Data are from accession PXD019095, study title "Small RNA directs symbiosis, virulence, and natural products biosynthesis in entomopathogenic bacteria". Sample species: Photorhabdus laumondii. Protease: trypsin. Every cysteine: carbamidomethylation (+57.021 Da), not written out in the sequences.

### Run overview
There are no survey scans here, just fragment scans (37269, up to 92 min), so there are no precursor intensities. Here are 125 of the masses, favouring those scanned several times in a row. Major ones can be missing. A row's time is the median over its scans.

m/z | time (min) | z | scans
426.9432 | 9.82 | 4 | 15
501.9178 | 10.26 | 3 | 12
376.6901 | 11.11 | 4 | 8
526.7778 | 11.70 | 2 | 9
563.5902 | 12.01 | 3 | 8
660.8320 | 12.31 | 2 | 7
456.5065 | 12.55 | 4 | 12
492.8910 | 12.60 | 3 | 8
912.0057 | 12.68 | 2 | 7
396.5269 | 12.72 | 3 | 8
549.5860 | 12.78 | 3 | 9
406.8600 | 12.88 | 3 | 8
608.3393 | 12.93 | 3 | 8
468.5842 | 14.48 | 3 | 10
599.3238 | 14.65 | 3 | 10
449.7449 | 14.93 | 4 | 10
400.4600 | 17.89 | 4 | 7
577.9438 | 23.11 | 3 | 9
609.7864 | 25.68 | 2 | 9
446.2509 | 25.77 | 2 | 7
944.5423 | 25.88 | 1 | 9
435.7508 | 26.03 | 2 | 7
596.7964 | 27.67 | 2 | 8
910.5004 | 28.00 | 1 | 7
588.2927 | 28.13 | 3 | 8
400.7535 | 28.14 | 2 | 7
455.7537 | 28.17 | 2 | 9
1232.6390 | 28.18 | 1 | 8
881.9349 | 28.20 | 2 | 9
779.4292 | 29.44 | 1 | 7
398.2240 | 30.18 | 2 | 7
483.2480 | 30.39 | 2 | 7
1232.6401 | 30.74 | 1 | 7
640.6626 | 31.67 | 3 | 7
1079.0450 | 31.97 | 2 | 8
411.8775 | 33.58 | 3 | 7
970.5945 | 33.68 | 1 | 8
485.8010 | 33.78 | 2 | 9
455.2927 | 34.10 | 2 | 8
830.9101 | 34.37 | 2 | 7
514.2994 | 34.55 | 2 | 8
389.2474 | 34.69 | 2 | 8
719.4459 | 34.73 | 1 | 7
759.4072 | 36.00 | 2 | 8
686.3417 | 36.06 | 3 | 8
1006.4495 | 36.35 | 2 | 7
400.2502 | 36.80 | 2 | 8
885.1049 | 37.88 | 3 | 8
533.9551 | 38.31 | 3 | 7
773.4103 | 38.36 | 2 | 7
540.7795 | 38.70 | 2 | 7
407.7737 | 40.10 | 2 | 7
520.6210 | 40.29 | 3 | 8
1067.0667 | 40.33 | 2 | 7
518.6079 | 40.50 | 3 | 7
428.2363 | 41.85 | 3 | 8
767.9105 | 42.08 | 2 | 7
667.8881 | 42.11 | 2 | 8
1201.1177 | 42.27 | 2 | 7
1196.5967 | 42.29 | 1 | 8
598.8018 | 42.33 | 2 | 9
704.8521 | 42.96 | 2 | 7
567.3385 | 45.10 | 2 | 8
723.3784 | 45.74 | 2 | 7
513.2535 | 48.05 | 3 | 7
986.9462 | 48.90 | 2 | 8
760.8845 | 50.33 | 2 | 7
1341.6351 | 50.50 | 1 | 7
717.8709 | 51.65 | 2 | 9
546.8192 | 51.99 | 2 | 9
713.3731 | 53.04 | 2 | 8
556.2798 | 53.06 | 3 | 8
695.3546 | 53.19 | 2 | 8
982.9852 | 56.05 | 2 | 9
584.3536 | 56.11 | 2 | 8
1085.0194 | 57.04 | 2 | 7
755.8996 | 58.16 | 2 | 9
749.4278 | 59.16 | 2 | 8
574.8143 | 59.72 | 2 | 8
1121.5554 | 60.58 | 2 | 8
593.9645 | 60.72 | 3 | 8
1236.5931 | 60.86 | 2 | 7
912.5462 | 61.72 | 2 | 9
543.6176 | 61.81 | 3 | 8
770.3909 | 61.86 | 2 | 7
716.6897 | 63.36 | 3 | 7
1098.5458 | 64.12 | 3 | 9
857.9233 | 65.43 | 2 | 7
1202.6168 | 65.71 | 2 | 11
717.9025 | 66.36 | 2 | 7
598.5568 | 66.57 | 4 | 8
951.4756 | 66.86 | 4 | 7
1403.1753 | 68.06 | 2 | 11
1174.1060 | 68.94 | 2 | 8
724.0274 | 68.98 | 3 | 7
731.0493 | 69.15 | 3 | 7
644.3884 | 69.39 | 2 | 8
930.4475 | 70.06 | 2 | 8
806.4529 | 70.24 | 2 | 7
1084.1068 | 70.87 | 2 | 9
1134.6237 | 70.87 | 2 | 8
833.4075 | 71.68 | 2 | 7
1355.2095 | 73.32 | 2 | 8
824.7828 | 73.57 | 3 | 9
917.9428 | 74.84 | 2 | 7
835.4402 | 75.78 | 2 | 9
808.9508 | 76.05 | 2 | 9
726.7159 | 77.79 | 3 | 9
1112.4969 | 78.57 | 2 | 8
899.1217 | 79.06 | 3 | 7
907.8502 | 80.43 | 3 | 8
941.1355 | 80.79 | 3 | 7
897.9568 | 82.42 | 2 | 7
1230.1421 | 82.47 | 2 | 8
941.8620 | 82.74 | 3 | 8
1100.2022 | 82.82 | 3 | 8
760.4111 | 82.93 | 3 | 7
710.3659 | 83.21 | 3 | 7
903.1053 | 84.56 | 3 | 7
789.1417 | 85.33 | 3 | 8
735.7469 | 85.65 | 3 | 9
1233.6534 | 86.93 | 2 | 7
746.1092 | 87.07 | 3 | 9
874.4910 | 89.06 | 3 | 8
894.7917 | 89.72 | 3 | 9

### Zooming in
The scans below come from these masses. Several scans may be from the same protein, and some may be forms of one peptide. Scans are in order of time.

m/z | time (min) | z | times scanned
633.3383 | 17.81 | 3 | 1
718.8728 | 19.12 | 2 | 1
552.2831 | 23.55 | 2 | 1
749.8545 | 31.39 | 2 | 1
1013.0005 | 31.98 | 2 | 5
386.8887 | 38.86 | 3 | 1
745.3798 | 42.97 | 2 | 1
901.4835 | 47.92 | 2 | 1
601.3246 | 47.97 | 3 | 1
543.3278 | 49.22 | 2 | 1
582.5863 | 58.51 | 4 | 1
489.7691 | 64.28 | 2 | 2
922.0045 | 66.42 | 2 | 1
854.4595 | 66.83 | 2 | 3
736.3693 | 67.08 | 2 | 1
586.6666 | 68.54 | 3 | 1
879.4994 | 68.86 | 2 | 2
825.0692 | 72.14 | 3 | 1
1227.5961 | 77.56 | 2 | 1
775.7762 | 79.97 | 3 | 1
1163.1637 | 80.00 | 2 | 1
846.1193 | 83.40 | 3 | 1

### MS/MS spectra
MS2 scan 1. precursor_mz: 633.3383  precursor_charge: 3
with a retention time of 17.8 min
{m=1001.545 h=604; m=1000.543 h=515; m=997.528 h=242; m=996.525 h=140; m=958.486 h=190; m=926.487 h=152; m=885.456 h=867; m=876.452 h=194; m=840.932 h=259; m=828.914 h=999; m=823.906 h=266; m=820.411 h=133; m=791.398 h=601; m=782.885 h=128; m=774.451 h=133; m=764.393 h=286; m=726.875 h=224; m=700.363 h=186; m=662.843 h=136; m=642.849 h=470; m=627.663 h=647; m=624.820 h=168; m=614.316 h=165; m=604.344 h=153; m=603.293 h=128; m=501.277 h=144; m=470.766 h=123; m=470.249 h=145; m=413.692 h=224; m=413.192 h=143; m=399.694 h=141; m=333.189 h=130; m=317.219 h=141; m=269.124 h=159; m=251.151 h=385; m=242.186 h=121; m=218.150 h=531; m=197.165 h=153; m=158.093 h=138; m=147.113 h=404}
Leading candidate: KLEQDLGRPASEQEVAK (99%)
From: RNA polymerase sigma factor FliA (fliA, A0A6L9JP50)
Peak assignments: 147.113 is y1+; 218.150 is y2+; 242.186 is b2+; 317.219 is y3+; 470.766 is b8++; 614.316 is b5+; 627.663 is precursor-NH3+++; 642.849 is y12++; 662.843 is b12++; 700.363 is y13++; 726.875 is b13++; 764.393 is y14++; 782.885 is b14-NH3++; 791.398 is b14++; 828.914 is y15++; 840.932 is b15++; 876.452 is b16++; 885.456 is y16++; 958.486 is y9+

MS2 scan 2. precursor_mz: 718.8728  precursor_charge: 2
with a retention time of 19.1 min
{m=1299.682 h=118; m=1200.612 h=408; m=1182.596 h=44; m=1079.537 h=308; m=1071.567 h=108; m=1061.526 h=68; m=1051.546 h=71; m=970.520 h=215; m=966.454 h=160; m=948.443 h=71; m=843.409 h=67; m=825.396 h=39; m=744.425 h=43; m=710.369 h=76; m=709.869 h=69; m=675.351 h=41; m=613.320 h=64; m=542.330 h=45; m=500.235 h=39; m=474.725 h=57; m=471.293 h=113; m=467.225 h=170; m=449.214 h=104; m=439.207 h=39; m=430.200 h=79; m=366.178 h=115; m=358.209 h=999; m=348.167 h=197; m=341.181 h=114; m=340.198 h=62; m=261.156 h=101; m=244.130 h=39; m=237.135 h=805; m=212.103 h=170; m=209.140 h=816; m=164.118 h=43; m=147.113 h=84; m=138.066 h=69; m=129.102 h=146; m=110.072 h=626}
Leading candidate: HVETPETTALPNK (99%)
From: Two-component system QseEF-associated lipoprotein QseG (qseG, A0A6L9JWD5)
Peak assignments: 110.072 is imm. H; 129.102 is y1-H2O+; 147.113 is y1+; 209.140 is a2+; 212.103 is internal PN; 237.135 is b2+; 244.130 is y2-NH3+; 261.156 is y2+; 340.198 is y3-H2O+; 341.181 is y3-NH3+; 348.167 is b3-H2O+; 358.209 is y3+; 366.178 is b3+; 439.207 is b8-H2O++; 449.214 is b4-H2O+; 467.225 is b4+; 471.293 is y4+; 474.725 is b9-H2O++; 500.235 is internal PETTA; 542.330 is y5+; 613.320 is internal PETTAL; 709.869 is precursor-H2O++; 710.369 is precursor-H2O++ M+1; 744.425 is y7+; 948.443 is b9-H2O+; 966.454 is b9+; 970.520 is y9+; 1051.546 is a10+; 1061.526 is b10-H2O+; 1071.567 is y10+; 1079.537 is b10+; 1182.596 is y11-H2O+; 1200.612 is y11+; 1299.682 is y12+

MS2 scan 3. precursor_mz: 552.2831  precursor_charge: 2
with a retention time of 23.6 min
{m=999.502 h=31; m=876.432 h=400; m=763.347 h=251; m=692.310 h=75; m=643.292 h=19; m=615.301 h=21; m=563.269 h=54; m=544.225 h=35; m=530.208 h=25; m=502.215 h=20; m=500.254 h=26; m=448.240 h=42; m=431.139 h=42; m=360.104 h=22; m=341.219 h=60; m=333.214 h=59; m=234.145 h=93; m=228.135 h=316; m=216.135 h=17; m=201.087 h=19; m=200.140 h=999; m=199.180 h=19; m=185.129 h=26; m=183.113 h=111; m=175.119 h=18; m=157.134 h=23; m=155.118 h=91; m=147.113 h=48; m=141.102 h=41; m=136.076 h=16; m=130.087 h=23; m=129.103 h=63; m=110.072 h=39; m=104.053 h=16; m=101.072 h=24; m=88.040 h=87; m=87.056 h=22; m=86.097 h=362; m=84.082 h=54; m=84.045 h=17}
Leading candidate: NILAEDDVSK (99%)
From: Phage protein (GPY51_06395, A0A6L9JL92)
Peak assignments: 84.045 is imm. E-H2O; 84.082 is imm. K-NH3; 86.097 is imm. L/I; 87.056 is a1+; 88.040 is imm. D; 129.103 is y1-H2O+; 130.087 is y1-NH3+; 147.113 is y1+; 157.134 is internal LA-CO; 185.129 is internal LA; 200.140 is a2+; 201.087 is internal AE; 216.135 is y2-H2O+; 228.135 is b2+; 234.145 is y2+; 333.214 is y3+; 341.219 is b3+; 360.104 is internal EDD; 431.139 is internal AEDD; 448.240 is y4+; 563.269 is y5+; 692.310 is y6+; 763.347 is y7+; 876.432 is y8+

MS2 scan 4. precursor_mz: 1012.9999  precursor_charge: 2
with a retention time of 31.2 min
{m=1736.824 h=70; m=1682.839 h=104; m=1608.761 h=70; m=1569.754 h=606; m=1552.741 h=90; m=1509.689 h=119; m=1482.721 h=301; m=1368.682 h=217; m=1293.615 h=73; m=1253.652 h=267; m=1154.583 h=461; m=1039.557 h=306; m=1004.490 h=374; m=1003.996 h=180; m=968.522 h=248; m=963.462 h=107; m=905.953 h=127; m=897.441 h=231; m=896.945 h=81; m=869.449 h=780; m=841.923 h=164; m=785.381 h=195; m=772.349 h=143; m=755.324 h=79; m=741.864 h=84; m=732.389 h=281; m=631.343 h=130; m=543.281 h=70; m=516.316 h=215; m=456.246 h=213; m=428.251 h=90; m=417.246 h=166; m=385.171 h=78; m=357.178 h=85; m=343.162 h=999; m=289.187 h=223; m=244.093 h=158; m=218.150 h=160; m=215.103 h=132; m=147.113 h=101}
Leading candidate: no peptide assigned
Part of the spectrum fits: VDQLSNDVNAVHTDVQAAK, charge 2, m/z 1012.51; its peaks: 147.113 is y1+; 215.103 is b2+; 218.150 is y2+; 289.187 is y3+; 343.162 is b3+; 417.246 is y4+; 456.246 is b4+; 516.316 is y5+; 543.281 is b5+; 631.343 is y6+; 732.389 is y7+; 772.349 is b7+; 869.449 is y8+; 968.522 is y9+; 1039.557 is y10+

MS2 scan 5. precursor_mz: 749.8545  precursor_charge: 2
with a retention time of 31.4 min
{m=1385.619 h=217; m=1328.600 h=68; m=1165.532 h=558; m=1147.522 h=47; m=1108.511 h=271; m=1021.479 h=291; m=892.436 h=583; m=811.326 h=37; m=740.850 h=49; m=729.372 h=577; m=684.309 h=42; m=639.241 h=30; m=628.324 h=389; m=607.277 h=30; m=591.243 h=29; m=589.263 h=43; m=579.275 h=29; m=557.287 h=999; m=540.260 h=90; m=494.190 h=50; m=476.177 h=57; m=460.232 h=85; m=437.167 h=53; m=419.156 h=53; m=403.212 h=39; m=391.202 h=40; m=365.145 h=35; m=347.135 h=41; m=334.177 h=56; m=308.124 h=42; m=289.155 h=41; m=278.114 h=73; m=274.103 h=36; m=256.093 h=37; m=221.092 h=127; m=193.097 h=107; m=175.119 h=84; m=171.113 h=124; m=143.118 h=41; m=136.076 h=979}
Leading candidate: IGYGSEYTAPGPMR (99%)
From: Alanine racemase (dadX, A0A6L9JLZ7)
Peak assignments: 136.076 is imm. Y; 143.118 is a2+; 171.113 is b2+; 175.119 is y1+; 193.097 is internal GY-CO; 221.092 is internal GY; 256.093 is internal GSE-H2O; 274.103 is internal GSE; 278.114 is internal GYG; 308.124 is internal YGS; 334.177 is b3+; 365.145 is internal GYGS; 391.202 is b4+; 403.212 is y3+; 437.167 is internal YGSE; 460.232 is y4+; 540.260 is y5-NH3+; 557.287 is y5+; 579.275 is a6+; 589.263 is b6-H2O+; 607.277 is b6+; 628.324 is y6+; 684.309 is y13-H2O++; 729.372 is y7+; 740.850 is precursor-H2O++; 892.436 is y8+; 1021.479 is y9+; 1108.511 is y10+; 1147.522 is y11-H2O+; 1165.532 is y11+; 1328.600 is y12+; 1385.619 is y13+

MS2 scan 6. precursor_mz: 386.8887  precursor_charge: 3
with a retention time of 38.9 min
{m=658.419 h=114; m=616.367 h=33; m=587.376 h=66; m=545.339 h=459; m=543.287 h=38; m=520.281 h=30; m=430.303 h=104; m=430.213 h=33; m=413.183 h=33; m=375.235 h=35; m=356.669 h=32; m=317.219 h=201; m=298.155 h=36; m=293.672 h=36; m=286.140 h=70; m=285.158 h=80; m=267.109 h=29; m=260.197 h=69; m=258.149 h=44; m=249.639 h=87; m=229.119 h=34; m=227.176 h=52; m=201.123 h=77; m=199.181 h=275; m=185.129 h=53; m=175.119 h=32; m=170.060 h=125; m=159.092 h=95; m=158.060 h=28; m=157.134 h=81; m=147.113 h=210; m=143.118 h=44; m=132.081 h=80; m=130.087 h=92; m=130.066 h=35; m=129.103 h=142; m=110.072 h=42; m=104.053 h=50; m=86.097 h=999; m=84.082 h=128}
Leading candidate: WKDIADIGLK (99%)
From: Alanine racemase (dadX, A0A6L9JLZ7)
Peak assignments: 84.082 is imm. K-NH3; 86.097 is imm. L/I; 129.103 is y1-H2O+; 130.087 is y1-NH3+; 147.113 is y1+; 157.134 is internal IA-CO; 159.092 is imm. W; 185.129 is internal IA; 201.123 is internal DI-CO; 229.119 is internal DI; 260.197 is y2+; 286.140 is internal DIG; 298.155 is b2-NH3+; 317.219 is y3+; 356.669 is b6-NH3++; 413.183 is b3-NH3+; 430.213 is b3+; 430.303 is y4+; 616.367 is y6+

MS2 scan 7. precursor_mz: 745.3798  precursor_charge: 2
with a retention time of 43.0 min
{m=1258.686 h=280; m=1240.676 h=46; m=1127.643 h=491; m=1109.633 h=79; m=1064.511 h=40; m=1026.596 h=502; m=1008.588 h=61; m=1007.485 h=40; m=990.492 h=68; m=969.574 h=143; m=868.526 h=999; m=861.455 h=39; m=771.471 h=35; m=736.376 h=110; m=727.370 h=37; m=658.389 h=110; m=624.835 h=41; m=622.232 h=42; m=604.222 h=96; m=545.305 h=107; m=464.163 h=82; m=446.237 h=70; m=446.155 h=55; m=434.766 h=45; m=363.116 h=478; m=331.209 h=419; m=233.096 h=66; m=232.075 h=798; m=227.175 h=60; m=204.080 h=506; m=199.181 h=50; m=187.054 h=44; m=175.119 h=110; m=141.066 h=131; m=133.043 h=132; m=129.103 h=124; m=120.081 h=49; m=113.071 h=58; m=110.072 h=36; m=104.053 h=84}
Leading candidate: CAMTGTPIIVDGVR (99%)
From: Alanine racemase (dadX, A0A6L9JLZ7)
Peak assignments: 104.053 is imm. M; 133.043 is a1+; 175.119 is y1+; 199.181 is internal II-CO; 204.080 is a2+; 227.175 is internal II; 232.075 is b2+; 233.096 is internal MT; 331.209 is y3+; 363.116 is b3+; 434.766 is y8++; 446.155 is b4-H2O+; 446.237 is y4+; 464.163 is b4+; 545.305 is y5+; 604.222 is b6-H2O+; 622.232 is b6+; 658.389 is y6+; 736.376 is precursor-H2O++; 771.471 is y7+; 868.526 is y8+; 969.574 is y9+; 1008.588 is y10-H2O+; 1026.596 is y10+; 1109.633 is y11-H2O+; 1127.643 is y11+; 1240.676 is y12-H2O+; 1258.686 is y12+

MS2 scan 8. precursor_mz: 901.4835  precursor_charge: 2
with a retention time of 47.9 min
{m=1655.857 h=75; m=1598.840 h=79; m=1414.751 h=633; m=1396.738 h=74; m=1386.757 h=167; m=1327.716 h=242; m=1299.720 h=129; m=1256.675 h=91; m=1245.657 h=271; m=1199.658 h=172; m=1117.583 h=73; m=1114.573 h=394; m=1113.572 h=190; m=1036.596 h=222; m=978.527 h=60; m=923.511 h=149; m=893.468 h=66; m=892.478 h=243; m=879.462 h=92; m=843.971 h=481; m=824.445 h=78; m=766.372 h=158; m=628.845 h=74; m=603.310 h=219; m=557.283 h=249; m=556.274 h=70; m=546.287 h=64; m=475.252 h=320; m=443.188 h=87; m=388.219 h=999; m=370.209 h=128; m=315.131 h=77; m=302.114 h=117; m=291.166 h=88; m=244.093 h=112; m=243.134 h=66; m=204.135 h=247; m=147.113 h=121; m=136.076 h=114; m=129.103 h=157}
Leading candidate: DWVRPGIVLYGASPSGK (99%)
From: Alanine racemase (dadX, A0A6L9JLZ7)
Peak assignments: 129.103 is y1-H2O+; 136.076 is imm. Y; 147.113 is y1+; 204.135 is y2+; 291.166 is y3+; 302.114 is b2+; 370.209 is y4-H2O+; 388.219 is y4+; 475.252 is y5+; 546.287 is y6+; 557.283 is b4+; 603.310 is y7+; 628.845 is b11++; 766.372 is y8+; 824.445 is b7+; 843.971 is y16++; 879.462 is y9+; 892.478 is precursor-H2O++; 923.511 is b8+; 978.527 is y10+; 1036.596 is b9+; 1199.658 is b10+; 1256.675 is b11+; 1299.720 is a12+; 1327.716 is b12+; 1386.757 is a13+; 1396.738 is b13-H2O+; 1414.751 is b13+; 1598.840 is b15+; 1655.857 is b16+

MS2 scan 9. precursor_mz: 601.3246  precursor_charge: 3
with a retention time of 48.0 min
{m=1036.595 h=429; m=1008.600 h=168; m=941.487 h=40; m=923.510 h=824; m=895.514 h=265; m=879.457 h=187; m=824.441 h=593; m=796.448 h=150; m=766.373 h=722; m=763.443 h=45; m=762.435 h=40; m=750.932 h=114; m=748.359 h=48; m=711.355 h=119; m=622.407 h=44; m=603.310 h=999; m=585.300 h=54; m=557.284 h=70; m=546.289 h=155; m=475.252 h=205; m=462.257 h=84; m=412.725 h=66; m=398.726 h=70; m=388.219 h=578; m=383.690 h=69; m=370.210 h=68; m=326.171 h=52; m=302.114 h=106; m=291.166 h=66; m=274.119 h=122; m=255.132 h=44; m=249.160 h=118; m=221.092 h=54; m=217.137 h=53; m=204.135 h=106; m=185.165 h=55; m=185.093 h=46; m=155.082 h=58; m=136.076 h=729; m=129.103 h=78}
The same neutral mass as scan 8, at another charge and at about the same time. Shared peaks include scan 8's y2+, y3+, y4+, y5+, y6+, y7+, y8+ and y9+.
Leading candidate: DWVRPGIVLYGASPSGK (99%)
From: Alanine racemase (dadX, A0A6L9JLZ7)
Peak assignments: 129.103 is y1-H2O+; 136.076 is imm. Y; 155.082 is internal PG; 185.093 is internal SP; 204.135 is y2+; 221.092 is internal YG; 274.119 is a2+; 291.166 is y3+; 302.114 is b2+; 370.210 is y4-H2O+; 383.690 is y8++; 388.219 is y4+; 412.725 is b7++; 462.257 is b8++; 475.252 is y5+; 546.289 is y6+; 557.284 is b4+; 585.300 is y7-H2O+; 603.310 is y7+; 711.355 is b6+; 748.359 is y8-H2O+; 750.932 is y15++; 766.373 is y8+; 796.448 is a7+; 824.441 is b7+; 879.457 is y9+; 895.514 is a8+; 923.510 is b8+; 1008.600 is a9+; 1036.595 is b9+

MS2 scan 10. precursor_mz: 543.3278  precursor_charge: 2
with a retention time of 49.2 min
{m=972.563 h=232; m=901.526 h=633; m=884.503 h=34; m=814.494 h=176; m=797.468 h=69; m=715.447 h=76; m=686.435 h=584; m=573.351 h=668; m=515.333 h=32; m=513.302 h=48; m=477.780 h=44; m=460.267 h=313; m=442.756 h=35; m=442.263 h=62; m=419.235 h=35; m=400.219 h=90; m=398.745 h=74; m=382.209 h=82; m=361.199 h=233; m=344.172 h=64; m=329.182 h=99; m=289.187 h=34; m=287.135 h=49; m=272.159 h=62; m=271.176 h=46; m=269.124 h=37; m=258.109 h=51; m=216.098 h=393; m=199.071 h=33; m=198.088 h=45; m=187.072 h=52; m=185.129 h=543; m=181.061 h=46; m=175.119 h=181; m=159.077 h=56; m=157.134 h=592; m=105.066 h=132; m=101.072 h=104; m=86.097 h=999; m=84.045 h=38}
Leading candidate: LASQILVWR (99%)
From: Phage protein (GPY51_06395, A0A6L9JL92)
Peak assignments: 84.045 is imm. Q-NH3; 86.097 is imm. L/I; 101.072 is imm. Q; 157.134 is a2+; 159.077 is internal AS; 175.119 is y1+; 185.129 is b2+; 198.088 is internal SQ-H2O; 216.098 is internal SQ; 269.124 is internal ASQ-H2O; 272.159 is b3+; 287.135 is internal ASQ; 329.182 is internal SQI; 344.172 is y2-NH3+; 361.199 is y2+; 382.209 is b4-H2O+; 400.219 is b4+; 442.263 is y7-H2O++; 442.756 is y7-NH3++; 460.267 is y3+; 477.780 is y8-H2O++; 513.302 is b5+; 573.351 is y4+; 686.435 is y5+; 797.468 is y6-NH3+; 814.494 is y6+; 884.503 is y7-NH3+; 901.526 is y7+; 972.563 is y8+

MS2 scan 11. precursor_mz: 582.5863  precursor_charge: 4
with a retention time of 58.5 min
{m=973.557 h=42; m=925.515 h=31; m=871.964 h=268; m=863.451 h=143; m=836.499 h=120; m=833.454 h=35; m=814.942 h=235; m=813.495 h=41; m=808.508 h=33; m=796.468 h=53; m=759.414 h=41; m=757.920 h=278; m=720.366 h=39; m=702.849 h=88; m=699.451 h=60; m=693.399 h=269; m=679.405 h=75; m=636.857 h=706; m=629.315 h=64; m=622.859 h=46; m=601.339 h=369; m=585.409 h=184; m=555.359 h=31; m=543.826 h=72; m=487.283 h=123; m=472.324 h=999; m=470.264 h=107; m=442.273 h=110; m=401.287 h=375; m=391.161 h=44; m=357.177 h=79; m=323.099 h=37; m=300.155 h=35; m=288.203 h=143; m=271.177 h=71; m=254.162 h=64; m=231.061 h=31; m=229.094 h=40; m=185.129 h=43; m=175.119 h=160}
Leading candidate: PRPISATIHLDALENNLAIIR (99%)
From: Alanine racemase (dadX, A0A6L9JLZ7)
Peak assignments: 175.119 is y1+; 185.129 is internal AL; 229.094 is internal NN; 254.162 is b2+; 271.177 is y2-NH3+; 288.203 is y2+; 300.155 is internal LDA; 357.177 is internal LEN; 401.287 is y3+; 470.264 is internal PISAT; 472.324 is y4+; 487.283 is b9++; 543.826 is b10++; 585.409 is y5+; 601.339 is b11++; 636.857 is b12++; 693.399 is b13++; 699.451 is y6+; 757.920 is b14++; 796.468 is y7-NH3+; 808.508 is a8+; 813.495 is y7+; 814.942 is b15++; 836.499 is b8+; 863.451 is b16-NH3++; 871.964 is b16++; 925.515 is y8-NH3+; 973.557 is b9+

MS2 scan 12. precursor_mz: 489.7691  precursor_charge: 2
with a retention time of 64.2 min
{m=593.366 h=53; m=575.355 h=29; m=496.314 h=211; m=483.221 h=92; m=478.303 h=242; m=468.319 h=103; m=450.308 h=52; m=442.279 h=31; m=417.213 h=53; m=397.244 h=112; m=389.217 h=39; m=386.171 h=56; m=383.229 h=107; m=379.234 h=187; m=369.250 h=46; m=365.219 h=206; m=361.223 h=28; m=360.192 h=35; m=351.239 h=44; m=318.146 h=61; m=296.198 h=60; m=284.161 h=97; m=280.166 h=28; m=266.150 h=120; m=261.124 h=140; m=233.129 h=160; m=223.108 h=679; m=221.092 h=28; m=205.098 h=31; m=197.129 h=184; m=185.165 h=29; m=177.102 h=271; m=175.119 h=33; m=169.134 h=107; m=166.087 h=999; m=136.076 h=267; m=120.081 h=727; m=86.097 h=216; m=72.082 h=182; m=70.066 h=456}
Leading candidate: VPVSIPYGF (99%)
From: Alanine racemase (dadX, A0A6L9JLZ7)
Peak assignments: 70.066 is imm. P; 72.082 is imm. V; 86.097 is imm. L/I; 120.081 is imm. F; 136.076 is imm. Y; 166.087 is y1+; 169.134 is a2+; 197.129 is b2+; 205.098 is y2-H2O+; 221.092 is internal YG; 223.108 is y2+; 233.129 is internal PY-CO; 261.124 is internal PY; 266.150 is internal PVS-H2O; 284.161 is internal PVS; 296.198 is b3+; 318.146 is internal PYG; 365.219 is b4-H2O+; 383.229 is b4+; 386.171 is y3+; 397.244 is internal PVSI; 468.319 is a5+; 478.303 is b5-H2O+; 483.221 is y4+; 496.314 is b5+; 575.355 is b6-H2O+; 593.366 is b6+

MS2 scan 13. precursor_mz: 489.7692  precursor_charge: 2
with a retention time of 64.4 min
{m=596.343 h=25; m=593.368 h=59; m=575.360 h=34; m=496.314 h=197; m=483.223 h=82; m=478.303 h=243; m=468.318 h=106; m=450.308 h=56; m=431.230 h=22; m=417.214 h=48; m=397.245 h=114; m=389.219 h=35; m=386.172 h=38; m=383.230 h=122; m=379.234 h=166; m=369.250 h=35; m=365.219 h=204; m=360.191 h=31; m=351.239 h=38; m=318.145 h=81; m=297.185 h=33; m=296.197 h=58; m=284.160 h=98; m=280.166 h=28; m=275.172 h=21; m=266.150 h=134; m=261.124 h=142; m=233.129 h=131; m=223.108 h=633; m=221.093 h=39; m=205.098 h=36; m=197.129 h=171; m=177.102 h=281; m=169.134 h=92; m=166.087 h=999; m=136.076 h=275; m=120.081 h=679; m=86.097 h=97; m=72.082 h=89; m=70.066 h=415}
The same precursor as scan 12 and at about the same time. Recurring here: scan 12's b3+, b4+, b5+, b6+, y1+, y2+, y3+ and y4+.
Leading candidate: VPVSIPYGF (99%)
From: Alanine racemase (dadX, A0A6L9JLZ7)
Peak assignments: 70.066 is imm. P; 72.082 is imm. V; 86.097 is imm. L/I; 120.081 is imm. F; 136.076 is imm. Y; 166.087 is y1+; 169.134 is a2+; 197.129 is b2+; 205.098 is y2-H2O+; 221.093 is internal YG; 223.108 is y2+; 233.129 is internal PY-CO; 261.124 is internal PY; 266.150 is internal PVS-H2O; 284.160 is internal PVS; 296.197 is b3+; 318.145 is internal PYG; 365.219 is b4-H2O+; 383.230 is b4+; 386.172 is y3+; 397.245 is internal PVSI; 431.230 is internal IPYG; 468.318 is a5+; 478.303 is b5-H2O+; 483.223 is y4+; 496.314 is b5+; 575.360 is b6-H2O+; 593.368 is b6+

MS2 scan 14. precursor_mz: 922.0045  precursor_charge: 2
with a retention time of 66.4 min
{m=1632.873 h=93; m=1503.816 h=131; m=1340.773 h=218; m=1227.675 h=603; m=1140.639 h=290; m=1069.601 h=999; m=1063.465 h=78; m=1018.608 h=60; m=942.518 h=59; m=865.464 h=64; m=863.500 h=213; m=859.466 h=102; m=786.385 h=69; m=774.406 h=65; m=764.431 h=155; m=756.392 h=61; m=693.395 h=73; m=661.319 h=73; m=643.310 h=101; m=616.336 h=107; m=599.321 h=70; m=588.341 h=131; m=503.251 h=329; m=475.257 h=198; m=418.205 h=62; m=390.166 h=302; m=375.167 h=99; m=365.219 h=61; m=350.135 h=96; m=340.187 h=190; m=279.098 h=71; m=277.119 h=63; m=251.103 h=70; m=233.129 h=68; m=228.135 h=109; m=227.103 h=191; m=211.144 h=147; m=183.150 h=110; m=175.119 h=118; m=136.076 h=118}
Leading candidate: LPEYLSAPITQLVQDR (99%)
From: Uncharacterized protein (GPY51_02375, A0A6L9JI40)
Peak assignments: 136.076 is imm. Y; 175.119 is y1+; 183.150 is a2+; 211.144 is b2+; 227.103 is internal PE; 228.135 is internal VQ; 340.187 is b3+; 390.166 is internal PEY; 418.205 is y3+; 475.257 is a4+; 503.251 is b4+; 588.341 is a5+; 616.336 is b5+; 661.319 is internal PEYLSA; 756.392 is b7-H2O+; 774.406 is b7+; 859.466 is y7+; 865.464 is y15++; 1069.601 is y9+; 1140.639 is y10+; 1227.675 is y11+; 1503.816 is y13+; 1632.873 is y14+
Another precursor seems to contribute: DYAIWHNYYNSPYNVVATQVFAK, charge 3, m/z 921.78; its peaks: 279.098 is b2+; 350.135 is b3+; 365.219 is y3+; 693.395 is y6+; 764.431 is y7+; 863.500 is y8+; 1063.465 is b8+

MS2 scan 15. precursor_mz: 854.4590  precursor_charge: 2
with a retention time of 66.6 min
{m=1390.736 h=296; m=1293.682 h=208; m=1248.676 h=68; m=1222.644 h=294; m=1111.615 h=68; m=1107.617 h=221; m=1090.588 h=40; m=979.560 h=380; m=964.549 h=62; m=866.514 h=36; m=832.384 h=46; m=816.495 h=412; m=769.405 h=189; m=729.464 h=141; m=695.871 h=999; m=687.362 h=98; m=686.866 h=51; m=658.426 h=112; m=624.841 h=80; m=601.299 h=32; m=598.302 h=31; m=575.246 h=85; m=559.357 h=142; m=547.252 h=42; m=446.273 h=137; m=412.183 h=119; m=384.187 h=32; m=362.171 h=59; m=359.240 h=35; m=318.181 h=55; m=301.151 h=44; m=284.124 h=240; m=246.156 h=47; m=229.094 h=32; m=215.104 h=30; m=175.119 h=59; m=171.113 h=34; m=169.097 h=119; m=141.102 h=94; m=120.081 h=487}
Leading candidate: LGFPADQYSAVLSLAR (99%)
From: Alanine racemase (dadX, A0A6L9JLZ7)
Peak assignments: 120.081 is imm. F; 141.102 is internal PA-CO; 169.097 is internal PA; 171.113 is b2+; 175.119 is y1+; 246.156 is y2+; 284.124 is internal PAD; 318.181 is b3+; 359.240 is y3+; 412.183 is internal PADQ; 446.273 is y4+; 559.357 is y5+; 575.246 is internal PADQY; 601.299 is b6+; 658.426 is y6+; 686.866 is y13-H2O++; 687.362 is y13-NH3++; 695.871 is y13++; 729.464 is y7+; 769.405 is y14++; 816.495 is y8+; 979.560 is y9+; 1090.588 is y10-NH3+; 1107.617 is y10+; 1222.644 is y11+; 1293.682 is y12+; 1390.736 is y13+
Another precursor seems to contribute: DVFVHFSAIQITGFK, charge 2, m/z 854.96; its peaks: 215.104 is b2+; 362.171 is b3+; 598.302 is b5+; 964.549 is y9+; 1111.615 is y10+; 1248.676 is y11+

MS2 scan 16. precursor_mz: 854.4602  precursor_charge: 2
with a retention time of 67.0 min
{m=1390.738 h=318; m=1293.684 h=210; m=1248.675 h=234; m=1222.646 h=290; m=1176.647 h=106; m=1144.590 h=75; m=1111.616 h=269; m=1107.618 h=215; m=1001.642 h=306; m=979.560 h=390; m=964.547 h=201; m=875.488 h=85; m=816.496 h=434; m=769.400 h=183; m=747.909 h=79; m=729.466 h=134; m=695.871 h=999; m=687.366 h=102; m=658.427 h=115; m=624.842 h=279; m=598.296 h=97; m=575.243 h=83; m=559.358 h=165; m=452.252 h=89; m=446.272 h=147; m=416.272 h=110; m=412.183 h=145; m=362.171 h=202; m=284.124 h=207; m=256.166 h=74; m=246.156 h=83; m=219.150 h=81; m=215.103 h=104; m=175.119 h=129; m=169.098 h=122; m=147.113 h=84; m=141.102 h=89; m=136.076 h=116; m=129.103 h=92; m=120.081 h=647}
Same precursor as scan 15 and at about the same time. Recurring here: that scan's y8+, y9+, y10+, y11+, y12+, y13+, y13++ and y14++.
Leading candidate: LGFPADQYSAVLSLAR (99%)
From: Alanine racemase (dadX, A0A6L9JLZ7)
Peak assignments: 120.081 is imm. F; 136.076 is imm. Y; 141.102 is internal PA-CO; 169.098 is internal PA; 175.119 is y1+; 246.156 is y2+; 284.124 is internal PAD; 412.183 is internal PADQ; 446.272 is y4+; 559.358 is y5+; 575.243 is internal PADQY; 658.427 is y6+; 695.871 is y13++; 729.466 is y7+; 769.400 is y14++; 816.496 is y8+; 979.560 is y9+; 1107.618 is y10+; 1222.646 is y11+; 1293.684 is y12+; 1390.738 is y13+
Another precursor seems to contribute: DVFVHFSAIQITGFK, charge 2, m/z 854.96; its peaks: 147.113 is y1+; 215.103 is b2+; 362.171 is b3+; 452.252 is y4+; 598.296 is b5+; 964.547 is y9+; 1111.616 is y10+; 1144.590 is b10+; 1248.675 is y11+

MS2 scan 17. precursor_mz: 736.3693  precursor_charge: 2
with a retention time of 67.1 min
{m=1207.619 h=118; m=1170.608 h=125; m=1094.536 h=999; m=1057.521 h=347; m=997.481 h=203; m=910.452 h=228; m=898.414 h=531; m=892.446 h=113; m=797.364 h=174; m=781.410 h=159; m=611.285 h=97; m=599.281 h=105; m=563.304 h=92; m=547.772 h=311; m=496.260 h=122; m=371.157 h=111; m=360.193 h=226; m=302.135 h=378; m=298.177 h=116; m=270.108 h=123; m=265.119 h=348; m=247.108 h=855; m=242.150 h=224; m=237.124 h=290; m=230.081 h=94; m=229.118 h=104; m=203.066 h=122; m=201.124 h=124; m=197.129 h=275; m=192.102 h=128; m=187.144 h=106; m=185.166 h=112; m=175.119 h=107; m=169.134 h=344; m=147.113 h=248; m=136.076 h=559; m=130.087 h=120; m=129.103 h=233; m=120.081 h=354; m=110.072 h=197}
Leading candidate: YTLPVTWDMAFK (99%)
From: Two-component system QseEF-associated lipoprotein QseG (qseG, A0A6L9JWD5)
Peak assignments: 120.081 is imm. F; 129.103 is y1-H2O+; 130.087 is y1-NH3+; 136.076 is imm. Y; 147.113 is y1+; 169.134 is internal PV-CO; 197.129 is internal PV; 201.124 is internal VT; 237.124 is a2+; 247.108 is b2-H2O+; 265.119 is b2+; 298.177 is internal PVT; 360.193 is b3-H2O+; 496.260 is y4+; 547.772 is y9++; 599.281 is internal PVTWD; 611.285 is y5+; 797.364 is y6+; 898.414 is y7+; 997.481 is y8+; 1094.536 is y9+; 1207.619 is y10+

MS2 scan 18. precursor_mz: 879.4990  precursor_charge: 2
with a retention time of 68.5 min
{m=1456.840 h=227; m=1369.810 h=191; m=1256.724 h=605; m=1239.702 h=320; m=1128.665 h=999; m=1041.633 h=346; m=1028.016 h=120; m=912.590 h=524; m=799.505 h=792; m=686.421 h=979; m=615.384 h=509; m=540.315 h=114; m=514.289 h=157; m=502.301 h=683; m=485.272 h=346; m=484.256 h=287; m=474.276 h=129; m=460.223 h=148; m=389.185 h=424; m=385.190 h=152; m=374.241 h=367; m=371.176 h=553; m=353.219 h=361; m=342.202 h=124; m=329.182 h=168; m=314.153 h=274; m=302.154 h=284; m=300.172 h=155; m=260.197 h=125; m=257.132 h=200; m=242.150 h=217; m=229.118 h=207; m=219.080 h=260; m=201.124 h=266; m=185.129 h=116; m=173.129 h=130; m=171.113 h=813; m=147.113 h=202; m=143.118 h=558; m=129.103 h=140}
Leading candidate: AVMSLQSEIIAIQNLK (99%)
From: Alanine racemase (dadX, A0A6L9JLZ7)
Peak assignments: 129.103 is y1-H2O+; 143.118 is a2+; 147.113 is y1+; 171.113 is b2+; 173.129 is internal SL-CO; 185.129 is internal IA; 201.124 is internal SL; 219.080 is internal MS; 242.150 is internal LQ; 260.197 is y2+; 302.154 is b3+; 329.182 is internal SLQ; 371.176 is b4-H2O+; 374.241 is y3+; 389.185 is b4+; 460.223 is internal MSLQ; 484.256 is b5-H2O+; 485.272 is y4-NH3+; 502.301 is y4+; 615.384 is y5+; 686.421 is y6+; 799.505 is y7+; 912.590 is y8+; 1041.633 is y9+; 1128.665 is y10+; 1369.810 is y12+; 1456.840 is y13+

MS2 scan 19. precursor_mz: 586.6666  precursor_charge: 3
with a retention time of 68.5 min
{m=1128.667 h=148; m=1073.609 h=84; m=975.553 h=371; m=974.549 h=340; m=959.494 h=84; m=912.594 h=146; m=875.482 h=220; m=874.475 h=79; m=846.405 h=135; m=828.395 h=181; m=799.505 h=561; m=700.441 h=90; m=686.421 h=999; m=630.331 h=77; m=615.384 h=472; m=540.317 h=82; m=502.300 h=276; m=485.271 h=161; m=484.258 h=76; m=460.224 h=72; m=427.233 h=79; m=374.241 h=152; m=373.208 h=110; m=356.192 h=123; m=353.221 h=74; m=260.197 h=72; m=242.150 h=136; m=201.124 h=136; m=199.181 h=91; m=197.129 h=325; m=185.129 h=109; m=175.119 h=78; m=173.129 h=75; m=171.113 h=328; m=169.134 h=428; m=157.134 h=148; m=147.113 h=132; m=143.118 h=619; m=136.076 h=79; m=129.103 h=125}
The same neutral mass as scan 18, in a different charge state and at about the same time. The peaks in common include that scan's y2+, y3+, y4+, y5+, y6+, y7+, y8+ and y10+.
Leading candidate: AVMSLQSEIIAIQNLK (99%)
From: Alanine racemase (dadX, A0A6L9JLZ7)
Peak assignments: 129.103 is y1-H2O+; 143.118 is a2+; 147.113 is y1+; 157.134 is internal IA-CO; 171.113 is b2+; 173.129 is internal SL-CO; 185.129 is internal IA; 201.124 is internal SL; 242.150 is internal LQ; 260.197 is y2+; 356.192 is internal IQN; 374.241 is y3+; 427.233 is internal AIQN; 460.224 is internal MSLQ; 484.258 is b5-H2O+; 485.271 is y4-NH3+; 502.300 is y4+; 615.384 is y5+; 630.331 is b6+; 686.421 is y6+; 799.505 is y7+; 828.395 is b8-H2O+; 846.405 is b8+; 912.594 is y8+; 959.494 is b9+; 1128.667 is y10+

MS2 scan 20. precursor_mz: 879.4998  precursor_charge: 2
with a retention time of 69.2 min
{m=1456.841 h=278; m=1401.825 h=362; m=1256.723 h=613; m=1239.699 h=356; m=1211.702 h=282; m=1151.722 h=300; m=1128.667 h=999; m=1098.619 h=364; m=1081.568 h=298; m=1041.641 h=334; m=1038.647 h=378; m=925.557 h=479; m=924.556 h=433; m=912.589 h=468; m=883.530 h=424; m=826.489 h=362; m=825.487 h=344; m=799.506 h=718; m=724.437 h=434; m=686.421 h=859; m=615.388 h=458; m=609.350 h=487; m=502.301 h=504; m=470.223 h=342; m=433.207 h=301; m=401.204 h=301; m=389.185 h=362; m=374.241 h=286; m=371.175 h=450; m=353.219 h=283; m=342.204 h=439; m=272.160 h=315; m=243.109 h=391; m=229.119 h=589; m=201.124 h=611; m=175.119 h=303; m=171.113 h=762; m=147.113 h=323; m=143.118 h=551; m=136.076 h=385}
The same precursor as scan 18. The peaks in common include that scan's y4+, y5+, y6+, y7+, y8+, y9+, y10+ and y13+.
Leading candidate: AVMSLQSEIIAIQNLK (99%)
From: Alanine racemase (dadX, A0A6L9JLZ7)
Peak assignments: 143.118 is a2+; 147.113 is y1+; 171.113 is b2+; 201.124 is internal SL; 243.109 is internal QN; 371.175 is b4-H2O+; 374.241 is y3+; 389.185 is b4+; 502.301 is y4+; 615.388 is y5+; 686.421 is y6+; 799.506 is y7+; 912.589 is y8+; 1041.641 is y9+; 1128.667 is y10+; 1456.841 is y13+

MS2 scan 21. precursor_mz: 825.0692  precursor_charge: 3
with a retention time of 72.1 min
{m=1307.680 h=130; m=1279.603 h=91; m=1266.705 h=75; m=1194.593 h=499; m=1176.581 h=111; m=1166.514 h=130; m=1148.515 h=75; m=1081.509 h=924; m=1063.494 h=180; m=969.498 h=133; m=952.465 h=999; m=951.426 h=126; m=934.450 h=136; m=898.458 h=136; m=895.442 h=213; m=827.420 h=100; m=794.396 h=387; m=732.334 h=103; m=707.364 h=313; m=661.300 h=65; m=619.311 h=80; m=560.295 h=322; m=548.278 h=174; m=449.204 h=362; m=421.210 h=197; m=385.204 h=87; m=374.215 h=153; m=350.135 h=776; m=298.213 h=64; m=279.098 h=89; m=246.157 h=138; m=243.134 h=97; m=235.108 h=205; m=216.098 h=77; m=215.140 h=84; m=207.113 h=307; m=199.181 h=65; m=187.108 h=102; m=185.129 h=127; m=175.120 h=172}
Leading candidate: AYDVVASNMSQIIEGTSFWQAR (99%)
From: Phage protein (GPY51_06395, A0A6L9JL92)
Peak assignments: 175.120 is y1+; 207.113 is a2+; 215.140 is internal IE-CO; 216.098 is internal SQ; 235.108 is b2+; 243.134 is internal IE; 246.157 is y2+; 279.098 is internal YD; 350.135 is b3+; 374.215 is y3+; 385.204 is internal DVVA; 421.210 is a4+; 449.204 is b4+; 548.278 is b5+; 560.295 is y4+; 619.311 is b6+; 707.364 is y5+; 794.396 is y6+; 895.442 is y7+; 934.450 is y8-H2O+; 951.426 is b9+; 952.465 is y8+; 1063.494 is y9-H2O+; 1081.509 is y9+; 1148.515 is b11-H2O+; 1166.514 is b11+; 1176.581 is y10-H2O+; 1194.593 is y10+; 1279.603 is b12+; 1307.680 is y11+

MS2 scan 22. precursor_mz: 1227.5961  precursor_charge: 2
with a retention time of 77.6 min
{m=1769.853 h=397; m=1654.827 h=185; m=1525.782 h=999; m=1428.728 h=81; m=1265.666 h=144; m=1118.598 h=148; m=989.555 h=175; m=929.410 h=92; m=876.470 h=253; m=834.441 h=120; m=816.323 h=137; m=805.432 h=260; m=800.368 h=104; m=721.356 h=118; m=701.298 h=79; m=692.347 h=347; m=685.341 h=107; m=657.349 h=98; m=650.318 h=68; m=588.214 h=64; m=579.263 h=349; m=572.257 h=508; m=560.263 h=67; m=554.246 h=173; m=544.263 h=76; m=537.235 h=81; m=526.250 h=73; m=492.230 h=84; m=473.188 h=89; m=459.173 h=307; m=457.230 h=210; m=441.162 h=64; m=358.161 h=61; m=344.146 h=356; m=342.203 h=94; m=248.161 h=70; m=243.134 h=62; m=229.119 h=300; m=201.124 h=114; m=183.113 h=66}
Leading candidate: LDLDDIDEPYFELALLSDETK (99%)
From: Phage protein (GPY51_06395, A0A6L9JL92)
Peak assignments: 201.124 is a2+; 229.119 is b2+; 243.134 is internal EL; 248.161 is y2+; 342.203 is b3+; 344.146 is internal DLD; 358.161 is internal IDE; 457.230 is b4+; 459.173 is internal DLDD; 473.188 is internal DIDE; 492.230 is y4+; 537.235 is internal EPYF; 544.263 is a5+; 554.246 is b5-H2O+; 572.257 is b5+; 579.263 is y5+; 650.318 is internal PYFEL; 657.349 is a6+; 685.341 is b6+; 692.347 is y6+; 721.356 is internal PYFELA; 800.368 is b7+; 805.432 is y7+; 876.470 is y8+; 929.410 is b8+; 989.555 is y9+; 1118.598 is y10+; 1265.666 is y11+; 1428.728 is y12+; 1525.782 is y13+; 1654.827 is y14+; 1769.853 is y15+

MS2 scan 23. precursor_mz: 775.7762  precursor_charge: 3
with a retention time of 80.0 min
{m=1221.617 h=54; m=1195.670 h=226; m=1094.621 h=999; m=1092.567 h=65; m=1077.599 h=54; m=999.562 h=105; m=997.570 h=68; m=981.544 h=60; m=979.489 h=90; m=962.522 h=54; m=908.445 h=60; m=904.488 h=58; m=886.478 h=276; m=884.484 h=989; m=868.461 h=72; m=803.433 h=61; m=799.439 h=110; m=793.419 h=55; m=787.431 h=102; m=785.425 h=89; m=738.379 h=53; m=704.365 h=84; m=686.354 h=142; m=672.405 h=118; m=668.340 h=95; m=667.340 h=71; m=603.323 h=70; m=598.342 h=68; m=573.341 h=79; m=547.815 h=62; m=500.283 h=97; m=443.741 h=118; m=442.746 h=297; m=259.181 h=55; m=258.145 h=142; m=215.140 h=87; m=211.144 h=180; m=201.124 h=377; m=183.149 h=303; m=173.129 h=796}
Leading candidate: TVGMTTLVTLLTPLPDVNQLAK (99%)
From: Uncharacterized protein (GPY51_02375, A0A6L9JI40)
Peak assignments: 173.129 is a2+; 183.149 is internal PL-CO; 201.124 is b2+; 211.144 is internal PL; 215.140 is internal TL; 258.145 is b3+; 442.746 is y8++; 547.815 is y10++; 573.341 is y5+; 598.342 is y11++; 667.340 is internal PDVNQL; 672.405 is y6+; 686.354 is b7-H2O+; 704.365 is b7+; 785.425 is b8-H2O+; 787.431 is y7+; 803.433 is b8+; 884.484 is y8+; 886.478 is b9-H2O+; 904.488 is b9+; 997.570 is y9+; 999.562 is b10-H2O+; 1077.599 is y10-NH3+; 1094.621 is y10+; 1195.670 is y11+

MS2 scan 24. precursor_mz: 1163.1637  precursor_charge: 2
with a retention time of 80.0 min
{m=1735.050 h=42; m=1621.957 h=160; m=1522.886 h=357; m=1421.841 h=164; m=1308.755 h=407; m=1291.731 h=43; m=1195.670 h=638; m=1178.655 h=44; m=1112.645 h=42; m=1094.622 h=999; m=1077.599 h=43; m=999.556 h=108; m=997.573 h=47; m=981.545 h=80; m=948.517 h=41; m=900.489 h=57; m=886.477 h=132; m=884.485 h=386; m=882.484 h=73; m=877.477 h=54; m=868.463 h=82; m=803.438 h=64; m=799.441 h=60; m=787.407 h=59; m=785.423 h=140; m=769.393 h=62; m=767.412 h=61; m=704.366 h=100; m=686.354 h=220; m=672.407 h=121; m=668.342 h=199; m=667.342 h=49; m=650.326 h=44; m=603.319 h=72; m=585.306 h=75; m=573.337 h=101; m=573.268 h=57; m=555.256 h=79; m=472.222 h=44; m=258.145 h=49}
Same neutral mass as scan 23, in a different charge state and at about the same time. Shared peaks include that scan's b7+, b8+, y5+, y6+, y8+, y9+, y10+ and y11+.
Leading candidate: TVGMTTLVTLLTPLPDVNQLAK (99%)
From: Uncharacterized protein (GPY51_02375, A0A6L9JI40)
Peak assignments: 258.145 is b3+; 472.222 is b5-H2O+; 573.268 is b6-H2O+; 573.337 is y5+; 667.342 is internal PDVNQL; 672.407 is y6+; 686.354 is b7-H2O+; 704.366 is b7+; 785.423 is b8-H2O+; 803.438 is b8+; 884.485 is y8+; 886.477 is b9-H2O+; 997.573 is y9+; 999.556 is b10-H2O+; 1077.599 is y10-NH3+; 1094.622 is y10+; 1112.645 is y21++; 1195.670 is y11+; 1291.731 is y12-NH3+; 1308.755 is y12+; 1421.841 is y13+; 1522.886 is y14+; 1621.957 is y15+; 1735.050 is y16+

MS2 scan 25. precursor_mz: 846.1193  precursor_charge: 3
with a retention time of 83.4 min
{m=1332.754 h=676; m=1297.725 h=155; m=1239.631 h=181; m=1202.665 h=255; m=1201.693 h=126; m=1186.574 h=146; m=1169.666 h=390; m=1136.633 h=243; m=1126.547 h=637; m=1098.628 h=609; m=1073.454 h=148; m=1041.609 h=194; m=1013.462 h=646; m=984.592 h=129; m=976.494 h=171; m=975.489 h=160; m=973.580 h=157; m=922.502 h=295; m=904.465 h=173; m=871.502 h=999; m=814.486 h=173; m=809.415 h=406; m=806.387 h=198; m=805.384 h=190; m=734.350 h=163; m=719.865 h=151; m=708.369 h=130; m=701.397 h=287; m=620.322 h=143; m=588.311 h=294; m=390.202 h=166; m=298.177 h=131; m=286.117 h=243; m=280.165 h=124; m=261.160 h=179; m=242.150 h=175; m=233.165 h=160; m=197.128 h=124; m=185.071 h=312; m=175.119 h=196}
Leading candidate: LPACVELDDLLQAGGIGLLNAVER (99%)
From: RNA polymerase sigma factor FliA (fliA, A0A6L9JP50)
Peak assignments: 175.119 is y1+; 242.150 is internal LQ; 588.311 is y5+; 701.397 is y6+; 814.486 is y7+; 871.502 is y8+; 984.592 is y9+; 1013.462 is b9+; 1041.609 is y10+; 1098.628 is y11+; 1126.547 is b10+; 1169.666 is y12+; 1239.631 is b11+; 1297.725 is y13+
Another precursor seems to contribute: ASGANSILTELSNEAVAVAMEDALR, charge 3, m/z 844.76; its peaks: 734.350 is y6+; 805.384 is y7+; 904.465 is y8+; 975.489 is y9+

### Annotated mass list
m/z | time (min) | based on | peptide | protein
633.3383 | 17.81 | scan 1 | KLEQDLGRPASEQEVAK | fliA
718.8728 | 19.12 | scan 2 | HVETPETTALPNK | qseG
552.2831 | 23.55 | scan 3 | NILAEDDVSK | Phage protein (A0A6L9JL92)
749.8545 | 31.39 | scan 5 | IGYGSEYTAPGPMR | dadX
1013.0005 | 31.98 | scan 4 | unassigned | -
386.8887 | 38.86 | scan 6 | WKDIADIGLK | dadX
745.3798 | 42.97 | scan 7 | CAMTGTPIIVDGVR | dadX
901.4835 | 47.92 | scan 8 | DWVRPGIVLYGASPSGK | dadX
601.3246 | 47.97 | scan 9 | DWVRPGIVLYGASPSGK | dadX
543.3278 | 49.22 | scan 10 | LASQILVWR | Phage protein (A0A6L9JL92)
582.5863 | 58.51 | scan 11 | PRPISATIHLDALENNLAIIR | dadX
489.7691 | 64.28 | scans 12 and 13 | VPVSIPYGF | dadX
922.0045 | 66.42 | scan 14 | LPEYLSAPITQLVQDR | Uncharacterized protein (A0A6L9JI40)
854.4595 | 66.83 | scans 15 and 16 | LGFPADQYSAVLSLAR | dadX
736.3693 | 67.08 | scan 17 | YTLPVTWDMAFK | qseG
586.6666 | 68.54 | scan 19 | AVMSLQSEIIAIQNLK | dadX
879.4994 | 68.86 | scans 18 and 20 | AVMSLQSEIIAIQNLK | dadX
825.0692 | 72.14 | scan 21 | AYDVVASNMSQIIEGTSFWQAR | Phage protein (A0A6L9JL92)
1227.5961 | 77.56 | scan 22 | LDLDDIDEPYFELALLSDETK | Phage protein (A0A6L9JL92)
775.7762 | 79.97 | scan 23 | TVGMTTLVTLLTPLPDVNQLAK | Uncharacterized protein (A0A6L9JI40)
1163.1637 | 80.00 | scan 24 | TVGMTTLVTLLTPLPDVNQLAK | Uncharacterized protein (A0A6L9JI40)
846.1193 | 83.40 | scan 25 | LPACVELDDLLQAGGIGLLNAVER | fliA

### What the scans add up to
- Scans 1 and 25: 2 peptides of RNA polymerase sigma factor FliA (fliA, A0A6L9JP50). These scans cover residues 35-58 and 106-122 of its 240 residues.
- Scans 2 and 17: 2 peptides of Two-component system QseEF-associated lipoprotein QseG (qseG, A0A6L9JWD5). These scans cover residues 125-136 and 253-265 of its 281 residues.
- Scans 3, 10, 21 and 22: 4 peptides of Phage protein (GPY51_06395, A0A6L9JL92). These scans cover residues 60-80, 100-108, 133-154 and 177-186 of its 213 residues.
- Scans 5, 6, 7, 8, 9, 11, 12, 13, 15, 16, 18, 19 and 20: 8 peptides of Alanine racemase (dadX, A0A6L9JLZ7). These scans cover residues 2-22, 131-146, 207-249, 254-267, 282-295 and 354-362 of its 362 residues.
- Scans 14, 23 and 24: 2 peptides of Uncharacterized protein (GPY51_02375, A0A6L9JI40). These scans cover residues 2-39 of its 194 residues.